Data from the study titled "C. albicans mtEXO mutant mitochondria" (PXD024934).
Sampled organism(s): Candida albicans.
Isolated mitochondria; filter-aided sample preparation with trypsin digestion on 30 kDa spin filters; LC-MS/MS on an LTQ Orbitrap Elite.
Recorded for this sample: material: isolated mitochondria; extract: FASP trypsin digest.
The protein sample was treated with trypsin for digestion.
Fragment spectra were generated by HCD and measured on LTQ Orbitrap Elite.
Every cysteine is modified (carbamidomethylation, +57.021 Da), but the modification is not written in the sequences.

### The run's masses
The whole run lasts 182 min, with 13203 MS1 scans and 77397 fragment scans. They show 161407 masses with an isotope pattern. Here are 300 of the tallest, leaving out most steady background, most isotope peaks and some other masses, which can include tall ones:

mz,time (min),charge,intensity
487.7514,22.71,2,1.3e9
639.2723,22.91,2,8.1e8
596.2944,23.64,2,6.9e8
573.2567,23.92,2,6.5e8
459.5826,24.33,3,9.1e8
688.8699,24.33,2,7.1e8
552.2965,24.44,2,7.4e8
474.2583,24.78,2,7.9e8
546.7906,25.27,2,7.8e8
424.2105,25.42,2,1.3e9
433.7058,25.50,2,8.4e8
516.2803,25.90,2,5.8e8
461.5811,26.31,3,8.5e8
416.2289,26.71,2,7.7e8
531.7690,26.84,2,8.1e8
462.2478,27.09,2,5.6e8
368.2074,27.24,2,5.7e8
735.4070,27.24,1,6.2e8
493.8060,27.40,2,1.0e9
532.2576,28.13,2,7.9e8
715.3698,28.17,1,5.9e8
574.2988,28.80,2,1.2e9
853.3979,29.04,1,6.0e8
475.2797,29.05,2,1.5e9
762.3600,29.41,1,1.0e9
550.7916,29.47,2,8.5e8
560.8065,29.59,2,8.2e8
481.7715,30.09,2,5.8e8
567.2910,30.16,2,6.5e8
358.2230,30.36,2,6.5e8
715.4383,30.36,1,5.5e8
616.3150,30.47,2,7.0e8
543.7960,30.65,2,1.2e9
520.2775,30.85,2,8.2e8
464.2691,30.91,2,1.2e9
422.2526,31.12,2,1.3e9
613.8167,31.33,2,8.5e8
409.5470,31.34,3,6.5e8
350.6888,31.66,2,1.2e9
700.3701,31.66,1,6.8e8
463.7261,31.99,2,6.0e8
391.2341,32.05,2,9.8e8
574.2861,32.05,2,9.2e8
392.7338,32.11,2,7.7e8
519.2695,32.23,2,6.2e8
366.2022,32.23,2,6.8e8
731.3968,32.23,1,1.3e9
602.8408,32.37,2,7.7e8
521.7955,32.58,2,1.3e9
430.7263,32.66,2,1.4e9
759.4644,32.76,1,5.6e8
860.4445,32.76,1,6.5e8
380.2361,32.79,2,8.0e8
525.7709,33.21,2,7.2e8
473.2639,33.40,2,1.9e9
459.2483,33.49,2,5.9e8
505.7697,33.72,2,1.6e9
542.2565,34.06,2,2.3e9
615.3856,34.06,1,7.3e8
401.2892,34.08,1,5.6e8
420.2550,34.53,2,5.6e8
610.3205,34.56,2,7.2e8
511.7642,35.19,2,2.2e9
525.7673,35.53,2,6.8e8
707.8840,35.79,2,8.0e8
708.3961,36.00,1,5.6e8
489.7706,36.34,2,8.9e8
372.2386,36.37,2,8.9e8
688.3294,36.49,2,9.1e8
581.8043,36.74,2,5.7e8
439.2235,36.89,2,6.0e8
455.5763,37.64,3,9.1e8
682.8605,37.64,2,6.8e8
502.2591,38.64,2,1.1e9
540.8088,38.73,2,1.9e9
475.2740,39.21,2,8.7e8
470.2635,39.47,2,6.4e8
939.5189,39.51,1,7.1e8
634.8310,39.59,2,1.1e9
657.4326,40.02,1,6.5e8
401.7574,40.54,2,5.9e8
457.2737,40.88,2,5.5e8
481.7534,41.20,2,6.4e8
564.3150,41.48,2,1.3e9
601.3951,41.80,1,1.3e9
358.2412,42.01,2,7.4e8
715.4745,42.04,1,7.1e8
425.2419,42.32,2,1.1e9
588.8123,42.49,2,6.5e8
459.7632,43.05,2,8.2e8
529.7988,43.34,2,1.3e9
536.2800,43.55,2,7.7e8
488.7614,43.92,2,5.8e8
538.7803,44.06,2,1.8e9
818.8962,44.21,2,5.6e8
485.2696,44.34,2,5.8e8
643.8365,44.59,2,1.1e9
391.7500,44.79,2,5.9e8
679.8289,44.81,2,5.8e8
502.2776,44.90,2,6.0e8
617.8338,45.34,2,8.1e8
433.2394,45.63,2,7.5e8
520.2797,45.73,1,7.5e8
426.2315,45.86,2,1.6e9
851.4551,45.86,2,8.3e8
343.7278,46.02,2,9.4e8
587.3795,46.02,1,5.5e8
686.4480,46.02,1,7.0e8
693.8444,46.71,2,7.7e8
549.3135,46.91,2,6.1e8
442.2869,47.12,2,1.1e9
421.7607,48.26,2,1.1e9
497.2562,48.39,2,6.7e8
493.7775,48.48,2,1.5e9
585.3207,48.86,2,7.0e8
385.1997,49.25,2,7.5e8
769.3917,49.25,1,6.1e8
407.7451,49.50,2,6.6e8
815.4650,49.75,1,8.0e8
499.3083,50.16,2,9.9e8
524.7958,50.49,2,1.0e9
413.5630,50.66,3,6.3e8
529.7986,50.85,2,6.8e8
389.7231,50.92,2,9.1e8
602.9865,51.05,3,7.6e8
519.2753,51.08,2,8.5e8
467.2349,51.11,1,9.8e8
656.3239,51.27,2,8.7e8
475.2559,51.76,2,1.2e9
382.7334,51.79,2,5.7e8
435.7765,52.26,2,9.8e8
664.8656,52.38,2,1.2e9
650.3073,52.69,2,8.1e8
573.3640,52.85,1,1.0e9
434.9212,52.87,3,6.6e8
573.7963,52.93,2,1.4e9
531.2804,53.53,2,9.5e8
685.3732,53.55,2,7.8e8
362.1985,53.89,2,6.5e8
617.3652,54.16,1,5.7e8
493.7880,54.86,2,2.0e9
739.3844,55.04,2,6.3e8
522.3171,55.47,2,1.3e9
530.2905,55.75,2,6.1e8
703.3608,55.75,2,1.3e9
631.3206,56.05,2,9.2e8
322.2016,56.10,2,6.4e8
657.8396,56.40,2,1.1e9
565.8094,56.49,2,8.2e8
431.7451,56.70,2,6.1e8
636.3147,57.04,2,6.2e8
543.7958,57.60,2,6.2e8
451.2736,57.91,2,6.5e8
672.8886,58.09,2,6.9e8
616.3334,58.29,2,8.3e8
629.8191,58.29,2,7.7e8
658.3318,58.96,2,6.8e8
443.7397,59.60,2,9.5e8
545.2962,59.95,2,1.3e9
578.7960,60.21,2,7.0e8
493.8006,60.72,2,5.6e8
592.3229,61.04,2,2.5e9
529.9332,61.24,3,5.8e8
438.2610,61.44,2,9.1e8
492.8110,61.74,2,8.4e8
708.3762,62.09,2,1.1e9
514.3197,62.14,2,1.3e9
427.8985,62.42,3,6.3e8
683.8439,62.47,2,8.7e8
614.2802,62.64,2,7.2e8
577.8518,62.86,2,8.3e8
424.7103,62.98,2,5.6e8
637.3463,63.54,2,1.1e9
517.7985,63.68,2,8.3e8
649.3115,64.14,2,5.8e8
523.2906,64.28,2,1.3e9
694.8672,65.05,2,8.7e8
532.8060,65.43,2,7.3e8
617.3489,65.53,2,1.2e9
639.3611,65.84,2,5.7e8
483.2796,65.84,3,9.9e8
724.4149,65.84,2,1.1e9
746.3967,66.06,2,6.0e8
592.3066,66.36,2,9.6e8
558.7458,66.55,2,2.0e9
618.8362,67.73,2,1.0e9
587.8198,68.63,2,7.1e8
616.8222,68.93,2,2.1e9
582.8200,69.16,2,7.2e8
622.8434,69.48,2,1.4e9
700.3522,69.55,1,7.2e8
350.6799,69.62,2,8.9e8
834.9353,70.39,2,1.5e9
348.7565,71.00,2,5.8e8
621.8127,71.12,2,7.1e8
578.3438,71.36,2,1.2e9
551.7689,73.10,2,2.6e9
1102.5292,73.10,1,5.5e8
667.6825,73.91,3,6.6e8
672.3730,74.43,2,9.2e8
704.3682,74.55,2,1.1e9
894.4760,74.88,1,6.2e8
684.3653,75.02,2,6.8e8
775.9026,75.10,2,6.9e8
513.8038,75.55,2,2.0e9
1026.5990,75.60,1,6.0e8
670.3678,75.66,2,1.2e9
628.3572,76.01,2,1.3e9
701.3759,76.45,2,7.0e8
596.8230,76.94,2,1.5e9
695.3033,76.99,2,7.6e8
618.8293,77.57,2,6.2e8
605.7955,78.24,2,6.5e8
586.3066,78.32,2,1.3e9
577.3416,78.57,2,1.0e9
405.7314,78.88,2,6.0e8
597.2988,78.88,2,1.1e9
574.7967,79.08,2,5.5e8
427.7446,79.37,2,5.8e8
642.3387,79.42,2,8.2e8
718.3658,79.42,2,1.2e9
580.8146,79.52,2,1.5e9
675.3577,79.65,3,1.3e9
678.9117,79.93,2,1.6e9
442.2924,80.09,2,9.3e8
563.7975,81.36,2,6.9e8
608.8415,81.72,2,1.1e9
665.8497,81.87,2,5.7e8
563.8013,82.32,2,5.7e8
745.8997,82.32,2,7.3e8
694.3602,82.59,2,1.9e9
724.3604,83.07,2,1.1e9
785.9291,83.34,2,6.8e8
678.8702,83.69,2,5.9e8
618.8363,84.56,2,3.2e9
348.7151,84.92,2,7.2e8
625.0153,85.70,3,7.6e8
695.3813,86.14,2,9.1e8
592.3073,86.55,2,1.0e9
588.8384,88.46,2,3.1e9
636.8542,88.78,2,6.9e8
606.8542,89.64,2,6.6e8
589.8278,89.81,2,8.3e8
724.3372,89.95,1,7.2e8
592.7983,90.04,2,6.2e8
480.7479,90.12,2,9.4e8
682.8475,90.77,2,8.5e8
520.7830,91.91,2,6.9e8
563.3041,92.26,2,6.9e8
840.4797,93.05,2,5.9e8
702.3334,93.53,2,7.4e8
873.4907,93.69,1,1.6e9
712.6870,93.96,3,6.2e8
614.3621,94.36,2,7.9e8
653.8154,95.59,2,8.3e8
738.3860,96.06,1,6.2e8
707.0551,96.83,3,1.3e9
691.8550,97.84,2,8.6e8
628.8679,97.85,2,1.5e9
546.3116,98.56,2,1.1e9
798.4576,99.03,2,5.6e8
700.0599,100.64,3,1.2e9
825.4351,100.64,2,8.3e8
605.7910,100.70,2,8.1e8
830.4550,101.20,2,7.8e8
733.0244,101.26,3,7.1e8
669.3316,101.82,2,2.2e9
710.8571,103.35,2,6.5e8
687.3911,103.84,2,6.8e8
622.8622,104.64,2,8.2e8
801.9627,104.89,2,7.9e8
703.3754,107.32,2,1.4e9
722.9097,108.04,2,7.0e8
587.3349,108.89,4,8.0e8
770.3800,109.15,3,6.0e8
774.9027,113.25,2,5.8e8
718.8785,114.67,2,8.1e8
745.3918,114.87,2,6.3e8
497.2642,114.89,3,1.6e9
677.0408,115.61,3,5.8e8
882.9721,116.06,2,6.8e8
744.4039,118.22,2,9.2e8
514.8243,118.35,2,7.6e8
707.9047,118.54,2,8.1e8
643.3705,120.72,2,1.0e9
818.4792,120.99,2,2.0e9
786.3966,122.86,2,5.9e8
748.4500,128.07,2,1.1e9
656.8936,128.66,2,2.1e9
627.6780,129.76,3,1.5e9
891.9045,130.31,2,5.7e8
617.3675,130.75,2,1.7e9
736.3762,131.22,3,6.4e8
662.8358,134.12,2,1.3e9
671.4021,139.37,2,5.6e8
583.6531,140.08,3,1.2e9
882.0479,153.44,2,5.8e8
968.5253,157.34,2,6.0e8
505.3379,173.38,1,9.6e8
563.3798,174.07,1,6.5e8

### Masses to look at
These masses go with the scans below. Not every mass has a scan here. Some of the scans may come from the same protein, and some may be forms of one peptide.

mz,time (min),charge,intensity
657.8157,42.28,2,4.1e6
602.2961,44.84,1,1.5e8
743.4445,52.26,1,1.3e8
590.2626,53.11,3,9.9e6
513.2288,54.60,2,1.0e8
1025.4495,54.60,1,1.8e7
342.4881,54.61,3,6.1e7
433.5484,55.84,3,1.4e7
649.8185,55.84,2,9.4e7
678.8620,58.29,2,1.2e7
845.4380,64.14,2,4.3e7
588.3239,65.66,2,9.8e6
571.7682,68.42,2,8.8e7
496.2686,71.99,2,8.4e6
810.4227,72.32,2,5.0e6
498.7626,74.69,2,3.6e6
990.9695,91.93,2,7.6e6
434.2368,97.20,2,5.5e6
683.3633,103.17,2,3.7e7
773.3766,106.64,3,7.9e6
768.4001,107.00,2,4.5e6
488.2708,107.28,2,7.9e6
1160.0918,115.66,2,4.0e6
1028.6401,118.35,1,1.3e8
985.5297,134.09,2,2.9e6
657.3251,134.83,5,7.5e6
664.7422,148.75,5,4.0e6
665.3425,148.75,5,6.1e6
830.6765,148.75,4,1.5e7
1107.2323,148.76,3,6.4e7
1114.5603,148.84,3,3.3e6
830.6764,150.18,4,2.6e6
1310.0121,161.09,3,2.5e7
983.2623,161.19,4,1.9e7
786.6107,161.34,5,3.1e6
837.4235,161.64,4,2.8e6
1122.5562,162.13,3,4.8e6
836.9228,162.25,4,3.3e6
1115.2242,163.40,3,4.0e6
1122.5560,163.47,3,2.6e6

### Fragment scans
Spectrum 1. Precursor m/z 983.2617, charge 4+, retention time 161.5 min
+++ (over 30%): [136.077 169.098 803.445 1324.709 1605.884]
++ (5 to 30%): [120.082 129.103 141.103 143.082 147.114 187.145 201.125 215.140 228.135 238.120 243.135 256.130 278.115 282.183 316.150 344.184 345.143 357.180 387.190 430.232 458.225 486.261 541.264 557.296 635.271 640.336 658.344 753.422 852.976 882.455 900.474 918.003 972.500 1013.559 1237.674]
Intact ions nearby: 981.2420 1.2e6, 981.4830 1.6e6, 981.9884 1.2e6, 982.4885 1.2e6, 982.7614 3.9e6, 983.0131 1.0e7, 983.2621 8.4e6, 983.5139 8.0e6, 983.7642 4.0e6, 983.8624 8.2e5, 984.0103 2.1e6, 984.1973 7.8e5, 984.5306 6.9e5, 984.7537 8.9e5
Candidate sequences:
  AASDLVTIELPASSYEGYNLEVPALSFETEKETLLK at M+2 [highly likely]
  AASDLVTIELPASSYEGYN(deam)LEVPALSFETEKETLLK at M+1 [less likely]
Deamidation and a 13C precursor both add about 1 Da.
Protein: Pyruvate dehydrogenase E1 component subunit alpha (PDA1, Q5A0Z9)
Peak assignments for the leading candidate: 136.077 Y immonium; 1605.884 y14; 803.445 y14²⁺; 169.098 PA internal; 1324.709 y11; 215.140 TI internal; 458.225 b5; 557.296 b6; 228.135 NL internal; 243.135 IE internal; 357.180 NLE internal; 141.103 PA-CO internal; 900.474 b9; 187.145 y3²⁺; 345.143 b4; 852.976 y15²⁺; 344.184 TIE internal; 147.114 y1; 256.130 PAS internal; 430.232 a5; 120.082 F immonium; 753.422 b8-H2O; 129.103 y1-H2O; 143.082 b2; 640.336 b7-H2O; 201.125 VT internal; 882.455 b9-H2O; 282.183 LPA internal; 387.190 EKE internal; 658.344 b7; 316.150 SDL internal; 1237.674 y10; 635.271 PASSYE internal; 238.120 PAS-H2O internal; 1013.559 b10; 278.115 YN internal; 972.500 y26³⁺

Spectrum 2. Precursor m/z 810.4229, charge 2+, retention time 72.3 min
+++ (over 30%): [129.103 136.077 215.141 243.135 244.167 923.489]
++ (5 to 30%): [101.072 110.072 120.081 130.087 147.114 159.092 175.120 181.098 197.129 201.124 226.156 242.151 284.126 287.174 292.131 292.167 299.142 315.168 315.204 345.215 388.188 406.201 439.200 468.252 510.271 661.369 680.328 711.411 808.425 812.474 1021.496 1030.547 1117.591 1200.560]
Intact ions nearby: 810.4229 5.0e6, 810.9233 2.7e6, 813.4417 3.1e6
Candidate sequences:
  EIYYKPDPADLAPK [almost certain]
Protein: Fatty acid synthase subunit alpha (FAS2, P43098)
Peak assignments: 136.077 Y immonium; 129.103 y1-H2O; 244.167 y2; 243.135 b2; 215.141 a2; 923.489 y9; 147.114 y1; 711.411 y7; 406.201 b3; 292.167 YK internal; 680.328 b5-NH3; 226.156 y2-H2O; 315.204 y3; 130.087 y1-NH3; 284.126 DPA internal; 468.252 PADLA internal; 808.425 y8-H2O; 388.188 b3-H2O

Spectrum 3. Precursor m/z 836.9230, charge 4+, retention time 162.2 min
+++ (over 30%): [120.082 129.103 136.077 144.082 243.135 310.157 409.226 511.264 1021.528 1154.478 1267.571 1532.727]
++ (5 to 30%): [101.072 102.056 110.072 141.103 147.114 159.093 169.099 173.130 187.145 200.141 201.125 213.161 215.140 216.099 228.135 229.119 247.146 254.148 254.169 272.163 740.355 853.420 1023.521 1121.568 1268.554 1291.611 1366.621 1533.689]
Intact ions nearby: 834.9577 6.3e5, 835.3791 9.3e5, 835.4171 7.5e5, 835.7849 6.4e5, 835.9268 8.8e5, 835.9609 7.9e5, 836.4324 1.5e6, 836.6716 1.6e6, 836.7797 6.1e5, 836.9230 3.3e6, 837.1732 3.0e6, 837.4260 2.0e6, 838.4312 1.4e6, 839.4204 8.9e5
Candidate sequences:
  AASDLVTIELPASSYEGYNLEVPALSFETEK at M+1 [about even]
Protein: Pyruvate dehydrogenase E1 component subunit alpha (PDA1, Q5A0Z9), if the peptide is right
Peak assignments: 136.077 Y immonium; 1021.528 y9; 120.082 F immonium; 129.103 y1-H2O; 511.264 y9²⁺; 147.114 y1; 102.056 E immonium; 740.355 y6; 853.420 y7; 272.163 ALS internal

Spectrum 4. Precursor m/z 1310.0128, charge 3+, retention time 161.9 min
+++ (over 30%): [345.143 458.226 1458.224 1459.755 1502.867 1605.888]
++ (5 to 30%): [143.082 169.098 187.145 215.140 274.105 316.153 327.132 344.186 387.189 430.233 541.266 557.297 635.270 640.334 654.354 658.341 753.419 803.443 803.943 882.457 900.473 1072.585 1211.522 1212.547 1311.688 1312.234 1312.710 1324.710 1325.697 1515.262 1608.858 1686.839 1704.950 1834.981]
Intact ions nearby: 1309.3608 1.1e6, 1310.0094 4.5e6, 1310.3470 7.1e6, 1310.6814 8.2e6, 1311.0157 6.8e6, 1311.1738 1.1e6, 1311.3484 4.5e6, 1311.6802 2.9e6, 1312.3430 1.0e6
Candidate sequences:
  AASDLVTIELPASSYEGYNLEVPALSFETEKETLLK [highly likely]
Protein: Pyruvate dehydrogenase E1 component subunit alpha (PDA1, Q5A0Z9)
Peak assignments: 1605.888 y14; 1458.224 y26²⁺; 458.226 b5; 345.143 b4; 430.233 a5; 753.419 b8-H2O; 557.297 b6; 387.189 EKE internal; 1324.710 y11; 1704.950 y15; 640.334 b7-H2O; 882.457 b9-H2O; 316.153 SDL internal; 344.186 TIE internal; 1072.585 y9-H2O; 635.270 PASSYE internal; 900.473 b9; 143.082 b2; 327.132 b4-H2O; 169.098 PA internal; 803.943 y14²⁺ iso1; 1686.839 b17-H2O; 274.105 ASD internal; 215.140 TI internal; 658.341 b7; 187.145 y3²⁺; 803.443 y14²⁺

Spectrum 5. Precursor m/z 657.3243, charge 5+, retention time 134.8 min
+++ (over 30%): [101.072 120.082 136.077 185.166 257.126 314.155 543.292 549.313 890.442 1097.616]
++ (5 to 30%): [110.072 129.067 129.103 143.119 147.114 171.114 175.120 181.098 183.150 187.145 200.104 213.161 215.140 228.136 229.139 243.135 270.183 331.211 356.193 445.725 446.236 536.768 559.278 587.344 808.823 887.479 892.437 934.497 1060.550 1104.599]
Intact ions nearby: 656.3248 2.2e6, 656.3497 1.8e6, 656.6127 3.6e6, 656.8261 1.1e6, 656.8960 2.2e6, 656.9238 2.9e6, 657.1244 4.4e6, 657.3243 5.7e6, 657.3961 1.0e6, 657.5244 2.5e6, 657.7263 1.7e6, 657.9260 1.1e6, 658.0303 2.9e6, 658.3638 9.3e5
Candidate sequences:
  GGSMHMFTN(deam)GFYGGNGIVGAQVPLGAGLAFSHK at M+2 [less likely]
  GGSMHMFTNGFYGGN(deam)GIVGAQVPLGAGLAFSHK at M+2 [less likely]
Protein: Pyruvate dehydrogenase E1 component subunit alpha (PDA1, Q5A0Z9), if the peptide is right
Peak assignments for the leading candidate: 120.082 F immonium; 1097.616 y11; 136.077 Y immonium; 101.072 Q immonium; 257.126 GAQ internal; 549.313 y11²⁺; 110.072 H immonium; 356.193 VGAQ internal; 887.479 y9; 129.103 y1-H2O; 147.114 y1; 808.823 b16²⁺; 270.183 GIV internal; 228.136 VGA internal

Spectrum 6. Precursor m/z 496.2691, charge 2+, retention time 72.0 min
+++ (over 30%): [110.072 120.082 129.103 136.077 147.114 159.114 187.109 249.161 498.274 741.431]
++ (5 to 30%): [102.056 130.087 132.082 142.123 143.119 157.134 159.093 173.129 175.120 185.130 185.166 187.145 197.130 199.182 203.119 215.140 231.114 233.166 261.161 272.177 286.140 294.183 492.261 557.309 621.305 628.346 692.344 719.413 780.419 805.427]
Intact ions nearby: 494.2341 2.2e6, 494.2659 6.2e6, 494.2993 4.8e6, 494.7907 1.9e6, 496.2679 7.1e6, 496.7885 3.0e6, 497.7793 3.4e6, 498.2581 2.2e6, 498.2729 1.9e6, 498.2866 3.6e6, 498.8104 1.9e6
Candidate sequences:
  SVLAELM(ox)GR [almost certain]
Protein: Pyruvate dehydrogenase E1 component subunit alpha (PDA1, Q5A0Z9)
Peak assignments: 159.114 a2; 187.109 b2; 741.431 y7-CH4SO; 628.346 y6-CH4SO; 692.344 y6; 175.120 y1; 805.427 y7; 621.305 y5; 102.056 E immonium; 557.309 y5-CH4SO; 492.261 y4

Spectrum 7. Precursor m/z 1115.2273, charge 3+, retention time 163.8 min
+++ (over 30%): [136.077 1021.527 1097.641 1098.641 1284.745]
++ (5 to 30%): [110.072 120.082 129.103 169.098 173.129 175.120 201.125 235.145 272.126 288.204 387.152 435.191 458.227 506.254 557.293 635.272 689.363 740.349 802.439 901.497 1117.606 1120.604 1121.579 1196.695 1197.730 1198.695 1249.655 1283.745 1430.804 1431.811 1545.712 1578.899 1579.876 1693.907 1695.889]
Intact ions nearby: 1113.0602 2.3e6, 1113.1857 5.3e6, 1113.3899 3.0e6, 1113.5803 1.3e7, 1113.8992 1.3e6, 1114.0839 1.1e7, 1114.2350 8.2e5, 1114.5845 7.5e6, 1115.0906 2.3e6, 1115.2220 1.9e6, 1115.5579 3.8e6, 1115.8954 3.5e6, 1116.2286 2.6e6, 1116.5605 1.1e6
Relative to scan 4, the neutral mass is about 584.36 Da lighter. Recurring here: scan 4's b5 and b6. Moved by the same mass: scan 4's y11 to 740.349 (y6 here), y14 to 1021.527 (y9 here), y15 to 1120.604 (y10 here).
Candidate sequences:
  AASDLVTIELPASSYEGYNLEVPALSFETEK [about even]
Protein: Pyruvate dehydrogenase E1 component subunit alpha (PDA1, Q5A0Z9), if the peptide is right
Peak assignments: 136.077 Y immonium; 1021.527 y9; 120.082 F immonium; 740.349 y6; 1120.604 y10; 458.227 b5; 1249.655 y11; 129.103 y1-H2O; 557.293 b6; 635.272 PASSYE internal; 506.254 y4

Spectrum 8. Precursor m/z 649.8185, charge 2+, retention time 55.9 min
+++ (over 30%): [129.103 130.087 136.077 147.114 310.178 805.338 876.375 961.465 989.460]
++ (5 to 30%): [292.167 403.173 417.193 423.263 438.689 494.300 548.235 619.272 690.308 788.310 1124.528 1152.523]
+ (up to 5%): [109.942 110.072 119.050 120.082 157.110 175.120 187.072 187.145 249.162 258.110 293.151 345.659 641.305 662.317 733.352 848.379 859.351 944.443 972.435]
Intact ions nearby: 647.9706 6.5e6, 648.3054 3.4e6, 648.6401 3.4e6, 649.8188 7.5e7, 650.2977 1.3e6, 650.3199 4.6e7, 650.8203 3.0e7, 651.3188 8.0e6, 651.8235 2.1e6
Candidate sequences:
  RMEMAADALYK [almost certain]
Protein: Pyruvate dehydrogenase E1 component subunit alpha (PDA1, Q5A0Z9)
Peak assignments: 136.077 Y immonium; 805.338 b7; 147.114 y1; 310.178 y2; 876.375 b8; 989.460 b9; 129.103 y1-H2O; 961.465 a9; 130.087 y1-NH3; 1152.523 b10; 494.300 y4; 1124.528 y10-H2O; 292.167 y2-H2O; 619.272 b5; 788.310 b7-NH3; 423.263 y3; 417.193 b3; 548.235 b4; 438.689 b8²⁺; 403.173 b7²⁺; 690.308 b6; 859.351 b8-NH3; 187.072 AD internal; 641.305 p-NH3²⁺; 258.110 AAD internal; 345.659 b6²⁺; 662.317 a6; 972.435 b9-NH3; 293.151 y2-NH3; 848.379 a8

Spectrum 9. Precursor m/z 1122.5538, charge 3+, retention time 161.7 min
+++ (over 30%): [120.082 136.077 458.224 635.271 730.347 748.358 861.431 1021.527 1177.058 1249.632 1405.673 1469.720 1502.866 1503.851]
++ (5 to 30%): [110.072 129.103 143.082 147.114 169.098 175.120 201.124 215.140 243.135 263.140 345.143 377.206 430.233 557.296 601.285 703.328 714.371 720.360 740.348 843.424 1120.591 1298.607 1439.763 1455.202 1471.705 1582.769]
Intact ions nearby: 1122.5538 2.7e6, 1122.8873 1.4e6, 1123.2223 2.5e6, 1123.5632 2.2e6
Candidate sequences:
  AASDLVTIELPASSYEGYNLEVPALSFETEK with a sodium ion in place of a proton (+21.982 Da); the site is not settled [about even]
Protein: Pyruvate dehydrogenase E1 component subunit alpha (PDA1, Q5A0Z9), if the peptide is right
Peak assignments: 1021.527 y9; 1249.632 y11; 136.077 Y immonium; 1177.058 y21²⁺; 458.224 b5; 120.082 F immonium; 430.233 a5; 557.296 b6; 345.143 b4; 129.103 y1-H2O; 143.082 b2; 1120.591 y10; 740.348 y6; 147.114 y1; 377.206 y3

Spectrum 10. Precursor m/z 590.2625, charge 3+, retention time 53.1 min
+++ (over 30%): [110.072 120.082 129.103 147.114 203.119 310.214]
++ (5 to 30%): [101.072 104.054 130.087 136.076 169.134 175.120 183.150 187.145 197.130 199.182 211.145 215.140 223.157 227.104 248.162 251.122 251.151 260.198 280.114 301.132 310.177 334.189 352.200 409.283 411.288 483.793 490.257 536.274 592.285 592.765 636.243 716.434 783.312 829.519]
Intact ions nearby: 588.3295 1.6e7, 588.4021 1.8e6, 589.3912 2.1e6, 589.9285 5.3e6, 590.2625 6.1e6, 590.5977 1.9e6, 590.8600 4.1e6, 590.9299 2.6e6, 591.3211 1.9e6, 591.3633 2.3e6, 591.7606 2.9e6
Candidate sequences:
  FMQYHIDHCPEYK at M+1 [more likely than not]
Protein: Fatty acid synthase subunit alpha (FAS2, P43098), if the peptide is right
Peak assignments: 120.082 F immonium; 110.072 H immonium; 129.103 y1-H2O; 147.114 y1; 136.076 Y immonium; 251.122 a2; 130.087 y1-NH3; 310.177 y2; 101.072 Q immonium; 536.274 y4; 104.054 M immonium

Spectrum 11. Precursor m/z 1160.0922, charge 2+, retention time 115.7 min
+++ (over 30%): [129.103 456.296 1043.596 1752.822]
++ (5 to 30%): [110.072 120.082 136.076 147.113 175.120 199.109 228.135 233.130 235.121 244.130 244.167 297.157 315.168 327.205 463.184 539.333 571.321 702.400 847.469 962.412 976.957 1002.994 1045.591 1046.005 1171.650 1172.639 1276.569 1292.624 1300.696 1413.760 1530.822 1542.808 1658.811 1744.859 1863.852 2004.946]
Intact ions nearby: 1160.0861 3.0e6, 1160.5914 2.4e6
Candidate sequences:
  DKAPYSDELEQPVYLDPLAR [highly likely]
Protein: Fatty acid synthase subunit alpha (FAS2, P43098)
Peak assignments: 456.296 y4; 1043.596 y9; 175.120 y1; 1300.696 y11; 847.469 y7; 136.076 Y immonium; 297.157 b3-H2O; 463.184 PYSD internal; 1276.569 b11; 1171.650 y10; 244.130 b2; 315.168 b3; 1002.994 y17²⁺; 571.321 y5; 1413.760 y12; 1744.859 y15; 1542.808 y13; 1863.852 b16

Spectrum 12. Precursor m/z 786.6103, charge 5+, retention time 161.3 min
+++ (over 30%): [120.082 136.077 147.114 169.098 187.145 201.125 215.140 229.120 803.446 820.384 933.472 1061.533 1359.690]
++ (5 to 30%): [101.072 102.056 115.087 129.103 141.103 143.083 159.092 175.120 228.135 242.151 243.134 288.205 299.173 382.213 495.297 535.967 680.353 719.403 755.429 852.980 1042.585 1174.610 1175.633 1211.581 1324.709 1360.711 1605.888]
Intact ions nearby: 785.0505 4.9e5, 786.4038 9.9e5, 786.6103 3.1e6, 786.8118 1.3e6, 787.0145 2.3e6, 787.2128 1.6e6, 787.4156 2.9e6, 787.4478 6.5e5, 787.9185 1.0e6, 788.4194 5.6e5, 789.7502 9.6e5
Candidate sequences:
  AASDLVTIELPASSYEGYNLEVPALSFETEKETLLK at M+1 [about even]
Protein: Pyruvate dehydrogenase E1 component subunit alpha (PDA1, Q5A0Z9), if the peptide is right
Peak assignments: 187.145 y3²⁺; 803.446 y14²⁺; 136.077 Y immonium; 120.082 F immonium; 147.114 y1; 102.056 E immonium; 852.980 y15²⁺; 1324.709 y11; 1605.888 y14; 129.103 y1-H2O; 719.403 y12²⁺; 535.967 y14³⁺; 143.083 b2; 115.087 a2

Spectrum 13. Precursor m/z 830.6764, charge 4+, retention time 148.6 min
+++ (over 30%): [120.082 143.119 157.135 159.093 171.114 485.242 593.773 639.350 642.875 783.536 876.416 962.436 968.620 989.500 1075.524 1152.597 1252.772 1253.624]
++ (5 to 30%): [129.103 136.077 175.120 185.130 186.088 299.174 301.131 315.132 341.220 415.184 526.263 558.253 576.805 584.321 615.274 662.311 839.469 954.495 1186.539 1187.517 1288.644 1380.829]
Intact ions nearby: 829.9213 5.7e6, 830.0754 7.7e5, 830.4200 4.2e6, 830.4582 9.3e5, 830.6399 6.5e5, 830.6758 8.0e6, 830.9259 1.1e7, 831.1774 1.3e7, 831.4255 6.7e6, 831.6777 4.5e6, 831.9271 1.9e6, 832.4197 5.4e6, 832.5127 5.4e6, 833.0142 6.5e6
Candidate sequences:
  GFCHLSVGQEAIAVGIENAITPTDTVITSYR [highly likely]
Protein: Pyruvate dehydrogenase E1 component subunit alpha (PDA1, Q5A0Z9)
Peak assignments: 1152.597 y10; 171.114 AV internal; 639.350 y5; 157.135 AI-CO internal; 120.082 F immonium; 143.119 AV-CO internal; 593.773 b11²⁺; 185.130 AI internal; 1186.539 b11; 839.469 y7; 526.263 y4; 415.184 TPTD internal; 175.120 y1; 186.088 GQ internal; 576.805 y10²⁺; 315.132 GQE internal; 615.274 b5; 299.174 NAI internal; 954.495 y8; 341.220 IAVG internal; 558.253 b10²⁺; 136.077 Y immonium

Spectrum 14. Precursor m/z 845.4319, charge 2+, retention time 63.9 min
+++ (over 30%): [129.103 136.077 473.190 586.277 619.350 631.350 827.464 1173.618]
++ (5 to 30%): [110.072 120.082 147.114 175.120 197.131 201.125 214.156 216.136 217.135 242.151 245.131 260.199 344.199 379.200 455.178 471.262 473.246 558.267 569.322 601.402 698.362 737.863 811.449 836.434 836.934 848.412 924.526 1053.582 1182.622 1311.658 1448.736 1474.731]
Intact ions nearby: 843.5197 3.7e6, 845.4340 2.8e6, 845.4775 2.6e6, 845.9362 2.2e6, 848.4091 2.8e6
Candidate sequences:
  SKYEEEILEHSGIR [almost certain]
Protein: Fatty acid synthase subunit alpha (FAS2, P43098)
Peak assignments: 136.077 Y immonium; 811.449 y7; 175.120 y1; 216.136 b2; 1474.731 y12; 110.072 H immonium; 569.322 y5; 836.934 p-H2O²⁺ iso1; 1182.622 y10; 698.362 y6; 836.434 p-H2O²⁺; 1053.582 y9; 924.526 y8; 1311.658 y11; 737.863 y12²⁺; 379.200 b3

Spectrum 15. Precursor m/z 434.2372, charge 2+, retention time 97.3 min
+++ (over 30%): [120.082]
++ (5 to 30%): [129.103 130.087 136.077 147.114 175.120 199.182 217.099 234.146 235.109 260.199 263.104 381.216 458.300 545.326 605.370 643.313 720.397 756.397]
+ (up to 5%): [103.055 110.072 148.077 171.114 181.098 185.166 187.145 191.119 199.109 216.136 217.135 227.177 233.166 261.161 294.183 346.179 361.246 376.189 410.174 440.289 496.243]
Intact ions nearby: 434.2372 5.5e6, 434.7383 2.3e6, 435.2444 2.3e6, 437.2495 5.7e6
Candidate sequences:
  FDFPTLK [almost certain]
Protein: Fatty acid synthase subunit alpha (FAS2, P43098)
Peak assignments: 120.082 F immonium; 147.114 y1; 235.109 a2; 263.104 b2; 458.300 y4; 129.103 y1-H2O; 605.370 y5; 130.087 y1-NH3; 260.199 y2; 720.397 y6; 181.098 PT-H2O internal; 199.109 PT internal; 294.183 y5-H2O²⁺; 361.246 y3; 440.289 y4-H2O; 171.114 PT-CO internal; 346.179 FPT internal; 410.174 b3

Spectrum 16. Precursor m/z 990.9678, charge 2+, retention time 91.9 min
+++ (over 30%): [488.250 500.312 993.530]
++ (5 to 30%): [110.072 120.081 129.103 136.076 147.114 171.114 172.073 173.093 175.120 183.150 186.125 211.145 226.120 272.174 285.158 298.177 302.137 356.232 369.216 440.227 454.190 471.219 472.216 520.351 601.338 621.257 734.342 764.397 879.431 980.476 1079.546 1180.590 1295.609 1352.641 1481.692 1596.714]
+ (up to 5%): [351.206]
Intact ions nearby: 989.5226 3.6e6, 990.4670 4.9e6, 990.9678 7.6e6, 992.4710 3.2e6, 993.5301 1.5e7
Candidate sequences:
  IGNVDEGDTVTDYLPSER at M+1 [highly likely]
Peak assignments: 488.250 y4; 285.158 b3; 980.476 y8; 1352.641 y12; 764.397 y6; 1596.714 y14; 175.120 y1; 1180.590 y10; 171.114 b2; 601.338 y5; 136.076 Y immonium; 183.150 LP-CO internal; 1481.692 y13; 879.431 y7; 211.145 LP internal; 1079.546 y9; 471.219 y4-NH3; 298.177 LPS internal; 172.073 GN internal; 1295.609 y11

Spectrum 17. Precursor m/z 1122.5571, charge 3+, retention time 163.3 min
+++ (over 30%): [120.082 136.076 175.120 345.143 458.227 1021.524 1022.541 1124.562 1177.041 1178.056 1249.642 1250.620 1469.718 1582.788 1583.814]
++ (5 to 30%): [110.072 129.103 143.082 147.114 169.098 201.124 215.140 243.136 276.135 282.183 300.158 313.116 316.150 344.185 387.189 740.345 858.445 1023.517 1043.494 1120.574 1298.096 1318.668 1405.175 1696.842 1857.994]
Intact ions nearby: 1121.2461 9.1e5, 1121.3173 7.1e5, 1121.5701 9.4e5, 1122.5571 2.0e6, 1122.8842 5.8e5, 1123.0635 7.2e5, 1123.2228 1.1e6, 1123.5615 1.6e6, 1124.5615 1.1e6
Candidate sequences:
  AASDLVTIELPASSYEGYNLEVPALSFETEK + a sodium ion in place of a proton (+21.982 Da) (site open) [about even]
Protein: Pyruvate dehydrogenase E1 component subunit alpha (PDA1, Q5A0Z9), if the peptide is right
Peak assignments: 1021.524 y9; 1249.642 y11; 136.076 Y immonium; 120.082 F immonium; 458.227 b5; 345.143 b4; 1177.041 y21²⁺; 129.103 y1-H2O; 143.082 b2; 1120.574 y10; 316.150 SDL internal; 344.185 TIE internal; 147.114 y1; 1405.175 y25²⁺; 387.189 ASDL internal; 1298.096 y23²⁺; 1696.842 y15; 740.345 y6; 282.183 LPA internal

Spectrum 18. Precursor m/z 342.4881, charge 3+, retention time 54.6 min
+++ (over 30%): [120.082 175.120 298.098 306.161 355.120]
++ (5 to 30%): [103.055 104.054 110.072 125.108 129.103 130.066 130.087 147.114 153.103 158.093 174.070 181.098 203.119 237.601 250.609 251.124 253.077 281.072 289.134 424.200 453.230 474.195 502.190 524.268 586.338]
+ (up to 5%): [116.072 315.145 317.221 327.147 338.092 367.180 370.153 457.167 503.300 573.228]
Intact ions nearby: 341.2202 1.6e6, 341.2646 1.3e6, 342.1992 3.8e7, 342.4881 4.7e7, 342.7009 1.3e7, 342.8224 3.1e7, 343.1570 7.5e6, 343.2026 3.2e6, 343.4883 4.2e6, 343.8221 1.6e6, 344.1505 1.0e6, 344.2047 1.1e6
Candidate sequences:
  CHGFAFMR [almost certain]
Protein: Pyruvate dehydrogenase E1 component subunit alpha (PDA1, Q5A0Z9)
Peak assignments: 120.082 F immonium; 306.161 y2; 298.098 b2; 355.120 b3; 175.120 y1; 453.230 y3; 502.190 b4; 289.134 y2-NH3; 474.195 a4; 110.072 H immonium; 158.093 y1-NH3; 104.054 M immonium; 524.268 y4; 573.228 b5

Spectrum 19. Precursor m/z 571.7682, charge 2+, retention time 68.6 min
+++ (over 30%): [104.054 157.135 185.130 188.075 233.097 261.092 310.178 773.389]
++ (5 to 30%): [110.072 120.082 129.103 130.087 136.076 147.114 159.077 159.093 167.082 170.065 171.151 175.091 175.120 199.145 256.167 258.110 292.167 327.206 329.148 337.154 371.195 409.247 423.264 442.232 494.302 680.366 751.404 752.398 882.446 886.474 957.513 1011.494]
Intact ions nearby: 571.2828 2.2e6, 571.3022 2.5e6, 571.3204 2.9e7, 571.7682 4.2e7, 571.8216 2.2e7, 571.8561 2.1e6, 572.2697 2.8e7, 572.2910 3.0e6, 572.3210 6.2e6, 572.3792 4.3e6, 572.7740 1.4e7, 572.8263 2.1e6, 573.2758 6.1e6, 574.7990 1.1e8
Compared with scan 8, the neutral mass is about 156.10 Da lighter. The peaks in common include that scan's y1, y2, y3 and y4. Moved by the same mass: that scan's b3 to 261.092 (b2 here).
Candidate sequences:
  MEMAADALYK [almost certain]
Protein: Pyruvate dehydrogenase E1 component subunit alpha (PDA1, Q5A0Z9)
Peak assignments: 157.135 AL-CO internal; 104.054 M immonium; 233.097 a2; 185.130 AL internal; 261.092 b2; 310.178 y2; 147.114 y1; 129.103 y1-H2O; 136.076 Y immonium; 882.446 y8; 751.404 y7; 258.110 AAD internal; 680.366 y6; 329.148 AADA internal; 130.087 y1-NH3; 423.264 y3; 494.302 y4; 1011.494 y9; 371.195 ADAL internal; 292.167 y2-H2O

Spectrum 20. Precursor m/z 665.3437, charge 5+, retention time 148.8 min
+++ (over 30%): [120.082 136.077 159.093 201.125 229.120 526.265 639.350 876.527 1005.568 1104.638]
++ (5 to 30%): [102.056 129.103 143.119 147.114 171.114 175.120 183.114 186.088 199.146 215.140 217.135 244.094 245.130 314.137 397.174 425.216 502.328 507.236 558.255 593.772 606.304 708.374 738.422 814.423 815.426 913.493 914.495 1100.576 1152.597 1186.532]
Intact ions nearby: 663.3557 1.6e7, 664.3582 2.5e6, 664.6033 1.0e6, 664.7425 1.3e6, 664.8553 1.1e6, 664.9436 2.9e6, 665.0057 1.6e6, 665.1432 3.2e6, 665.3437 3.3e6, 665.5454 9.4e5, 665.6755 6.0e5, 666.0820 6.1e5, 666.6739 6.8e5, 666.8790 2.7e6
Candidate sequences:
  GFCHLSVGQEAIAVGIENAITPTDTVITSYR at M+3 [highly likely]
Protein: Pyruvate dehydrogenase E1 component subunit alpha (PDA1, Q5A0Z9)
Peak assignments: 639.350 y5; 526.265 y4; 120.082 F immonium; 136.077 Y immonium; 425.216 y3; 175.120 y1; 102.056 E immonium; 593.772 b11²⁺; 1152.597 y10; 314.137 PTD internal; 1186.532 b11; 558.255 b10²⁺; 738.422 y6

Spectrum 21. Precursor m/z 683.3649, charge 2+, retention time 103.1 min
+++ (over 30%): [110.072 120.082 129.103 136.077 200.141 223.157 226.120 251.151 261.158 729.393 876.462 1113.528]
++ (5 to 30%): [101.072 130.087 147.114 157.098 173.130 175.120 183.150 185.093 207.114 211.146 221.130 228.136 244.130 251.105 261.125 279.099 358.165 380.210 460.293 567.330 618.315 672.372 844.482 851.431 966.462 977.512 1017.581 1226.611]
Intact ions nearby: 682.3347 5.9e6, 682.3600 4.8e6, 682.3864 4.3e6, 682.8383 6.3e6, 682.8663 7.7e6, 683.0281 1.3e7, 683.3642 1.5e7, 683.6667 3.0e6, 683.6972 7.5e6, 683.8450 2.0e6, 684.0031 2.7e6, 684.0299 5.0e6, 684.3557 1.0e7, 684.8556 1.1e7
Candidate sequences:
  YPSPLLNIEYR at M+1 [less likely]
  LSM(ox)RLSSSNLNK [less likely]
The fragments do not clearly separate these candidates.
Protein: a variant or close relative of Fatty acid synthase subunit alpha (FAS2, P43098), if the peptide is right
Peak assignments for the leading candidate: 136.077 Y immonium; 175.120 y1; 261.125 b2; 1017.581 y8

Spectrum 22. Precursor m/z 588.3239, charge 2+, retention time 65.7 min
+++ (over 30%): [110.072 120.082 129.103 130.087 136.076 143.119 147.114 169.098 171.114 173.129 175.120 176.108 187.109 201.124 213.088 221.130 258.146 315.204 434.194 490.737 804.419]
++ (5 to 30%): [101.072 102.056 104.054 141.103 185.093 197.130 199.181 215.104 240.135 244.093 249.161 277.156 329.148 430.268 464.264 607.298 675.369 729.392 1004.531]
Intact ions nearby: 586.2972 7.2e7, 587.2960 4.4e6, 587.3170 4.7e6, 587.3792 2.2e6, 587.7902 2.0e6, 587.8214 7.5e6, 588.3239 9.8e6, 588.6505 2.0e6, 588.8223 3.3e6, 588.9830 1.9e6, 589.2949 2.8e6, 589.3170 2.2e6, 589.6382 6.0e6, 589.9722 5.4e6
Candidate sequences:
  AVSIESAIEQK at M+1 [almost certain]
Protein: Fatty acid synthase subunit alpha (FAS2, P43098)
Peak assignments: 129.103 y1-H2O; 143.119 a2; 147.114 y1; 171.114 b2; 130.087 y1-NH3; 258.146 b3; 804.419 y7; 240.135 b3-H2O; 1004.531 y9; 101.072 Q immonium; 102.056 E immonium; 675.369 y6

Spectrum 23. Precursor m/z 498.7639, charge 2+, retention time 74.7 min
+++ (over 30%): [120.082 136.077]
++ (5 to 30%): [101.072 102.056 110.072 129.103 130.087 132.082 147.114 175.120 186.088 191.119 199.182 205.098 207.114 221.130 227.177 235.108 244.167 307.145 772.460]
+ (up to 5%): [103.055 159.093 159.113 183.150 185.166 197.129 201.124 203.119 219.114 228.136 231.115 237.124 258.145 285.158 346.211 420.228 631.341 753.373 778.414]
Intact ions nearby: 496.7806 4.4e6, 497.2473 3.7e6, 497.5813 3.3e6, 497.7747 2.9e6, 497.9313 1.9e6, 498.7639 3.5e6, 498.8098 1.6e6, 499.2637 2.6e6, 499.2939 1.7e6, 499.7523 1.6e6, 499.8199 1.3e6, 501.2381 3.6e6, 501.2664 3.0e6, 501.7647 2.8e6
Candidate sequences:
  AFFDGIAQK [almost certain]
Protein: a variant or close relative of Fatty acid synthase subunit alpha (FAS2, P43098)
Peak assignments: 120.082 F immonium; 129.103 y1-H2O; 147.114 y1; 191.119 a2; 130.087 y1-NH3; 101.072 Q immonium; 778.414 y7; 346.211 y3; 219.114 b2; 258.145 y2-NH3; 631.341 y6

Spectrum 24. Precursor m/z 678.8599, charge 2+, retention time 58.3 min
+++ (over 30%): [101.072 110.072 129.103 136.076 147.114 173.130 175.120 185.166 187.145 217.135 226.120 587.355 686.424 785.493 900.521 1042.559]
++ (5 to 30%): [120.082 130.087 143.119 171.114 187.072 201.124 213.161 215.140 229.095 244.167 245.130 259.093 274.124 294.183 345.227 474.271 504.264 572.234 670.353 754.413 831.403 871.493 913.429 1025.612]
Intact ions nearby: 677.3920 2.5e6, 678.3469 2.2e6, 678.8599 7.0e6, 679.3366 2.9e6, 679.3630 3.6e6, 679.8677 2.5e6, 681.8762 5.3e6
Candidate sequences:
  VSQPTIQEDLAR [more likely than not]
  TNRYGPPPGVGNK [less likely]
The fragments do not clearly separate these candidates.
Protein: Fatty acid synthase subunit alpha (FAS2, P43098), if the peptide is right
Peak assignments for the leading candidate: 101.072 Q immonium; 175.120 y1; 1042.559 y9; 474.271 y4; 670.353 p-NH3²⁺; 754.413 b7

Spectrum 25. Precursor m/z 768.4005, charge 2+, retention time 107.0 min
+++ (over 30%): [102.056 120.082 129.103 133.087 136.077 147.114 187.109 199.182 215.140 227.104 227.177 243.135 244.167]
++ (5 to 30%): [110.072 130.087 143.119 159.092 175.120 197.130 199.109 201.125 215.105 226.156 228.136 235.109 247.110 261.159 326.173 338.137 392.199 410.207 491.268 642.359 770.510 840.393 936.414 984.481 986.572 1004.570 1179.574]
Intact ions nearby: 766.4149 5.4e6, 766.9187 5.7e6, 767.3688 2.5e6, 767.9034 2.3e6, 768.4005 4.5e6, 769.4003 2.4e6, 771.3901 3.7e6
Candidate sequences:
  LIEPELFNGYDPK at M+1 [highly likely]
Protein: Fatty acid synthase subunit alpha (FAS2, P43098)
Peak assignments: 136.077 Y immonium; 199.182 a2; 129.103 y1-H2O; 244.167 y2; 120.082 F immonium; 147.114 y1; 227.177 b2; 102.056 E immonium; 1179.574 y10; 130.087 y1-NH3; 226.156 y2-H2O; 840.393 y7

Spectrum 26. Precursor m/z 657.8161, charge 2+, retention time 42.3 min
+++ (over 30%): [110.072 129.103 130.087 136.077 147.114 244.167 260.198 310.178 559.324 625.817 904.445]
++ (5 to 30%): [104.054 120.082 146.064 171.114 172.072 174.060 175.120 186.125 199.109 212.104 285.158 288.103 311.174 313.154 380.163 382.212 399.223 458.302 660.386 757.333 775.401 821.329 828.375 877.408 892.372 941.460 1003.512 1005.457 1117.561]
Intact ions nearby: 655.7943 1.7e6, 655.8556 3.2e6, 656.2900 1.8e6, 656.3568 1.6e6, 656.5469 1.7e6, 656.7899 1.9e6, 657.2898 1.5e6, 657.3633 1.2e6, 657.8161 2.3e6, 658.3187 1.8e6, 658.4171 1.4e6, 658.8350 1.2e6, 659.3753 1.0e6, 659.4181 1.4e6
Against scan 8, the neutral mass is about 16.00 Da heavier. Recurring here: that scan's y1 and y2. Shifted by that mass: scan 8's b7 to 821.329, b8 to 892.372, b9 to 1005.457.
Candidate sequences:
  RMEM(ox)AADALYK [about even]
  RM(ox)EMAADALYK [less likely]
Same sequence; the site is what is uncertain.
Protein: Pyruvate dehydrogenase E1 component subunit alpha (PDA1, Q5A0Z9)
Peak assignments for the leading candidate: 136.077 Y immonium; 147.114 y1; 129.103 y1-H2O; 625.817 p-CH4SO²⁺; 310.178 y2; 130.087 y1-NH3; 757.333 b7-CH4SO; 892.372 b8; 941.460 b9-CH4SO; 1005.457 b9; 821.329 b7; 104.054 M immonium; 828.375 b8-CH4SO
Apparently also in the isolation window: TPNVETDPTSVR, 2+, precursor 658.33. Ions: 175.120 y1; 199.109 b2; 313.154 b3; 559.324 y5; 775.401 y7; 904.445 y8; 1003.512 y9; 1117.561 y10

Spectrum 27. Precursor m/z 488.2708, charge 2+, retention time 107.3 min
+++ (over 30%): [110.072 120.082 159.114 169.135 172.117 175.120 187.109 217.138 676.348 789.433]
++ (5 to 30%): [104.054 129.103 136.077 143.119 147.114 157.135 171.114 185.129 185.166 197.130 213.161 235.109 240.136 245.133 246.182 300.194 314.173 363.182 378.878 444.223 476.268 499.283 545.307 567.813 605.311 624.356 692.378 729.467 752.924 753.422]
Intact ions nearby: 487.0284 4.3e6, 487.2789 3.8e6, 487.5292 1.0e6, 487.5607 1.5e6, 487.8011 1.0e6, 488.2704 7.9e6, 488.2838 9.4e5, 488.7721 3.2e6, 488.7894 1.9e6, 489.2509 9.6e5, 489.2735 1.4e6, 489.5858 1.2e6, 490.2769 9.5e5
Compared with scan 6, this peptide measures about 16.00 Da lighter. Recurring here: that scan's b2 and y1. Moved by the same mass: scan 6's y4 to 476.268, y5 to 605.311, y6 to 676.348, y7 to 789.433.
Candidate sequences:
  SVLAELMGR [almost certain]
Protein: Pyruvate dehydrogenase E1 component subunit alpha (PDA1, Q5A0Z9)
Peak assignments: 159.114 a2; 217.138 LM-CO internal; 789.433 y7; 676.348 y6; 187.109 b2; 175.120 y1; 605.311 y5; 104.054 M immonium; 476.268 y4; 185.166 VL-CO internal; 185.129 LA internal; 213.161 VL internal; 157.135 LA-CO internal; 314.173 LAE internal; 363.182 y3; 245.133 LM internal; 300.194 b3

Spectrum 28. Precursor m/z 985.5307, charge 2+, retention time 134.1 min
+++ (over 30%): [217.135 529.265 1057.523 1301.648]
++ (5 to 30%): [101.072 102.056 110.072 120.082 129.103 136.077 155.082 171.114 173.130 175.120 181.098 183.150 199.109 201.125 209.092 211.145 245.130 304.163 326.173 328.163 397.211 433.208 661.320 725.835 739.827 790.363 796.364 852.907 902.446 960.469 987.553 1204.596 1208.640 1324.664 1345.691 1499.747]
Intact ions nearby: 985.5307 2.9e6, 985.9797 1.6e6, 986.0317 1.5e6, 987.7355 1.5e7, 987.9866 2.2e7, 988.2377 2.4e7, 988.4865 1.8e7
Candidate sequences:
  GAQAVVVHPDYLFAVLDR [about even]
Protein: Fatty acid synthase subunit alpha (FAS2, P43098), if the peptide is right
Peak assignments: 120.082 F immonium; 175.120 y1; 110.072 H immonium; 1208.640 y10; 328.163 b4; 1345.691 y11; 101.072 a2; 136.077 Y immonium

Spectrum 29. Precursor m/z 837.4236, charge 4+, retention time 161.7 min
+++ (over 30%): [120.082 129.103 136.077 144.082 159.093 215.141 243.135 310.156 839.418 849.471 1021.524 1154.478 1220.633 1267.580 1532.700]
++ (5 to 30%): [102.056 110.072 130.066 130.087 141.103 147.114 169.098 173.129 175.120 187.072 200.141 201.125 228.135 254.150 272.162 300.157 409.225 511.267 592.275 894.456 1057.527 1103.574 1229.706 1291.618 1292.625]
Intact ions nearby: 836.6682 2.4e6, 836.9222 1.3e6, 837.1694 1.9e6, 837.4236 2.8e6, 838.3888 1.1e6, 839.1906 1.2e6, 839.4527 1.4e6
Candidate sequences:
  AASDLVTIELPASSYEGYNLEVPALSFETEK at M+3 [less likely]
  SIMNDMTGSIPGIDEALSFMEVLKHIKNQK [less likely]
The fragments do not clearly separate these candidates.
Protein: Pyruvate dehydrogenase E1 component subunit alpha (PDA1, Q5A0Z9), if the peptide is right
Peak assignments for the leading candidate: 136.077 Y immonium; 120.082 F immonium; 1021.524 y9; 129.103 y1-H2O; 147.114 y1; 102.056 E immonium; 272.162 ALS internal; 130.066 y2-NH3²⁺; 1103.574 y10-NH3; 254.150 ALS-H2O internal; 130.087 y1-NH3; 511.267 y9²⁺

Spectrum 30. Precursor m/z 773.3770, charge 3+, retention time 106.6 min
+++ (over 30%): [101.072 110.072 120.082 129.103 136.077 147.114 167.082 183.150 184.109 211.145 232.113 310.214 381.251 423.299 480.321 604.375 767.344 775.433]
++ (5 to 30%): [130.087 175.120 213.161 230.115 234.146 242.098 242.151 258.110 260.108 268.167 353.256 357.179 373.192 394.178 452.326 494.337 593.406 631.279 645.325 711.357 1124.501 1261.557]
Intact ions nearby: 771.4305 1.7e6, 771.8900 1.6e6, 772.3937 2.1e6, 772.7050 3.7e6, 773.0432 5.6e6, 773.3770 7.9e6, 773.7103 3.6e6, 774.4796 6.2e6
Candidate sequences:
  QMIQEVVVQHDLEPFECSK at M+2 [highly likely]
Protein: a variant or close relative of Fatty acid synthase subunit alpha (FAS2, P43098)
Peak assignments: 767.344 y6; 120.082 F immonium; 110.072 H immonium; 129.103 y1-H2O; 147.114 y1; 232.113 a2; 101.072 a1; 394.178 y3; 260.108 b2; 1261.557 y10; 130.087 y1-NH3; 1124.501 y9; 631.279 y10²⁺; 234.146 y2; 373.192 b3; 357.179 QEV internal; 242.098 b2-H2O; 645.325 b11-H2O²⁺; 711.357 b6-H2O

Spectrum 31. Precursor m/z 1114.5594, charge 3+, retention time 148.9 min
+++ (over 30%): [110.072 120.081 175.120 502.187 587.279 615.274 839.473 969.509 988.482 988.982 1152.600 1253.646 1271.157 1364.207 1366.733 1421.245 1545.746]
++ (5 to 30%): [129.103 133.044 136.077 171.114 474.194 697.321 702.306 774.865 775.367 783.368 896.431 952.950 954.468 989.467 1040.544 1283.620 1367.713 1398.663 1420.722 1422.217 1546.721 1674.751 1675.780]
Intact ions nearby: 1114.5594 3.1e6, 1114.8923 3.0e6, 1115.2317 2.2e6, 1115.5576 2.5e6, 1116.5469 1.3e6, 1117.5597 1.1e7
Candidate sequences:
  GFCHLSVGQEAIAVGIENAITPTDTVITSYR + a sodium ion in place of a proton (+21.982 Da) (site open) [about even]
Protein: Pyruvate dehydrogenase E1 component subunit alpha (PDA1, Q5A0Z9), if the peptide is right
Peak assignments: 1152.600 y10; 1364.207 y26²⁺; 1253.646 y11; 1271.157 y24²⁺; 615.274 b5; 988.982 b19²⁺ iso1; 110.072 H immonium; 1366.733 y12; 175.120 y1; 120.081 F immonium; 839.473 y7; 587.279 a5; 502.187 b4; 988.482 b19²⁺; 952.950 b18²⁺; 702.306 b6; 775.367 b15²⁺ iso1; 474.194 a4; 1420.722 y27²⁺; 136.077 Y immonium; 133.044 C(cam) immonium; 774.865 b15²⁺; 171.114 AV internal; 783.368 b7-H2O

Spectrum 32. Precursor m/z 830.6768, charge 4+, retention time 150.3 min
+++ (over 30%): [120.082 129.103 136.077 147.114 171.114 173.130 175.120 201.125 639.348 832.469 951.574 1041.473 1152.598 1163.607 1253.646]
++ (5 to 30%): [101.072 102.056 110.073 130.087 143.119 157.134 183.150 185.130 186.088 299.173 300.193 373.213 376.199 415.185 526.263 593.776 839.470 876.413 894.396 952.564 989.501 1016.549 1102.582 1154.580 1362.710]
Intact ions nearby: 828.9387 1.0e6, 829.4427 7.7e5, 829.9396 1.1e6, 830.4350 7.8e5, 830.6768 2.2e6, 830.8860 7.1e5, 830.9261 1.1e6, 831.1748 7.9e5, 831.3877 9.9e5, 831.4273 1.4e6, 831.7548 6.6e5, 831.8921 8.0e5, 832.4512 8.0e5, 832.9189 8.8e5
Same precursor as scan 13, but 2 min later. The peaks in common include scan 13's b11²⁺, y1, y4, y5, y7 and y10.
Candidate sequences:
  GFCHLSVGQEAIAVGIENAITPTDTVITSYR [about even]
Protein: Pyruvate dehydrogenase E1 component subunit alpha (PDA1, Q5A0Z9), if the peptide is right
Peak assignments: 120.082 F immonium; 1152.598 y10; 136.077 Y immonium; 175.120 y1; 639.348 y5; 1253.646 y11; 102.056 E immonium; 110.073 H immonium; 300.193 LSV internal; 415.185 TPTD internal; 593.776 b11²⁺; 299.173 NAI internal; 839.470 y7; 101.072 Q immonium; 526.263 y4

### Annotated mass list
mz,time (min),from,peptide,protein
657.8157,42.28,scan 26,RMEM(ox)AADALYK (site uncertain),PDA1
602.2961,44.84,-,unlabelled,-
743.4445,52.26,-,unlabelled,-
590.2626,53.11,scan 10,FMQYHIDHCPEYK at M+1 (uncertain),"FAS2, if the peptide is right"
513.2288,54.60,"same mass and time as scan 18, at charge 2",CHGFAFMR,PDA1
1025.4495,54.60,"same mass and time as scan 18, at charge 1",CHGFAFMR,PDA1
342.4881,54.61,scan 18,CHGFAFMR,PDA1
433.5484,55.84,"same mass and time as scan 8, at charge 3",RMEMAADALYK,PDA1
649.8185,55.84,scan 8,RMEMAADALYK,PDA1
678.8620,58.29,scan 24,VSQPTIQEDLAR (uncertain),"FAS2, if the peptide is right"
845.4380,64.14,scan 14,SKYEEEILEHSGIR,FAS2
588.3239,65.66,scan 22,AVSIESAIEQK at M+1,FAS2
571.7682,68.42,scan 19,MEMAADALYK,PDA1
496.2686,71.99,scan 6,SVLAELM(ox)GR,PDA1
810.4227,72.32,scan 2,EIYYKPDPADLAPK,FAS2
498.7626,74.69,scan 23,AFFDGIAQK,a variant or close relative of FAS2
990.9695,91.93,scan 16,IGNVDEGDTVTDYLPSER at M+1,-
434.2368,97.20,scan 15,FDFPTLK,FAS2
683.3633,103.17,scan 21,YPSPLLNIEYR at M+1 (only a guess),"a variant or close relative of FAS2, if the peptide is right"
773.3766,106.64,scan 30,QMIQEVVVQHDLEPFECSK at M+2,a variant or close relative of FAS2
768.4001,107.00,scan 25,LIEPELFNGYDPK at M+1,FAS2
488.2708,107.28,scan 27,SVLAELMGR,PDA1
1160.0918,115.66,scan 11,DKAPYSDELEQPVYLDPLAR,FAS2
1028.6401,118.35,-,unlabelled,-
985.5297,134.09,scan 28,GAQAVVVHPDYLFAVLDR (uncertain),"FAS2, if the peptide is right"
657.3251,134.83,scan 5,GGSMHMFTN(deam)GFYGGNGIVGAQVPLGAGLAFSHK at M+2 (only a guess),"PDA1, if the peptide is right"
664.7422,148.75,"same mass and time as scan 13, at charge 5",GFCHLSVGQEAIAVGIENAITPTDTVITSYR,PDA1
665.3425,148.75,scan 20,GFCHLSVGQEAIAVGIENAITPTDTVITSYR at M+3,PDA1
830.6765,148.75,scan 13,GFCHLSVGQEAIAVGIENAITPTDTVITSYR,PDA1
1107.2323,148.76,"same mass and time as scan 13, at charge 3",GFCHLSVGQEAIAVGIENAITPTDTVITSYR,PDA1
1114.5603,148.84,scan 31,GFCHLSVGQEAIAVGIENAITPTDTVITSYR with a sodium ion in place of a proton (+21.982 Da); the site is not settled (only a guess),"PDA1, if the peptide is right"
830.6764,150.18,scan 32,GFCHLSVGQEAIAVGIENAITPTDTVITSYR (uncertain),"PDA1, if the peptide is right"
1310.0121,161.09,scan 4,AASDLVTIELPASSYEGYNLEVPALSFETEKETLLK,PDA1
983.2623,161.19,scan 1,AASDLVTIELPASSYEGYNLEVPALSFETEKETLLK at M+2,PDA1
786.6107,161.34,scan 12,AASDLVTIELPASSYEGYNLEVPALSFETEKETLLK at M+1 (uncertain),"PDA1, if the peptide is right"
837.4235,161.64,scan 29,AASDLVTIELPASSYEGYNLEVPALSFETEK at M+3 (only a guess),"PDA1, if the peptide is right"
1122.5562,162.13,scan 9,"AASDLVTIELPASSYEGYNLEVPALSFETEK plus a sodium ion in place of a proton (+21.982 Da), site not determined (only a guess)","PDA1, if the peptide is right"
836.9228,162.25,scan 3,AASDLVTIELPASSYEGYNLEVPALSFETEK at M+1 (uncertain),"PDA1, if the peptide is right"
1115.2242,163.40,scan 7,AASDLVTIELPASSYEGYNLEVPALSFETEK (uncertain),"PDA1, if the peptide is right"
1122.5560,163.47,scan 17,"AASDLVTIELPASSYEGYNLEVPALSFETEK plus a sodium ion in place of a proton (+21.982 Da), site not determined (only a guess)","PDA1, if the peptide is right"

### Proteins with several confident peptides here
- Scans 1, 4, 6, 8, 13, 18, 19, 20, 26 and 27: 6 peptides of Pyruvate dehydrogenase E1 component subunit alpha (PDA1, Q5A0Z9). These scans cover residues 28-63, 73-83, 89-127 and 133-141 of its 401 residues. Scans 3, 5, 7, 9, 12, 17, 29, 31 and 32 may belong here too.
- Scans 2, 11, 14, 15, 22, 23, 25 and 30: 8 peptides of Fatty acid synthase subunit alpha (FAS2, P43098) or of its close relatives. Scans 10, 21, 24 and 28 may belong here too.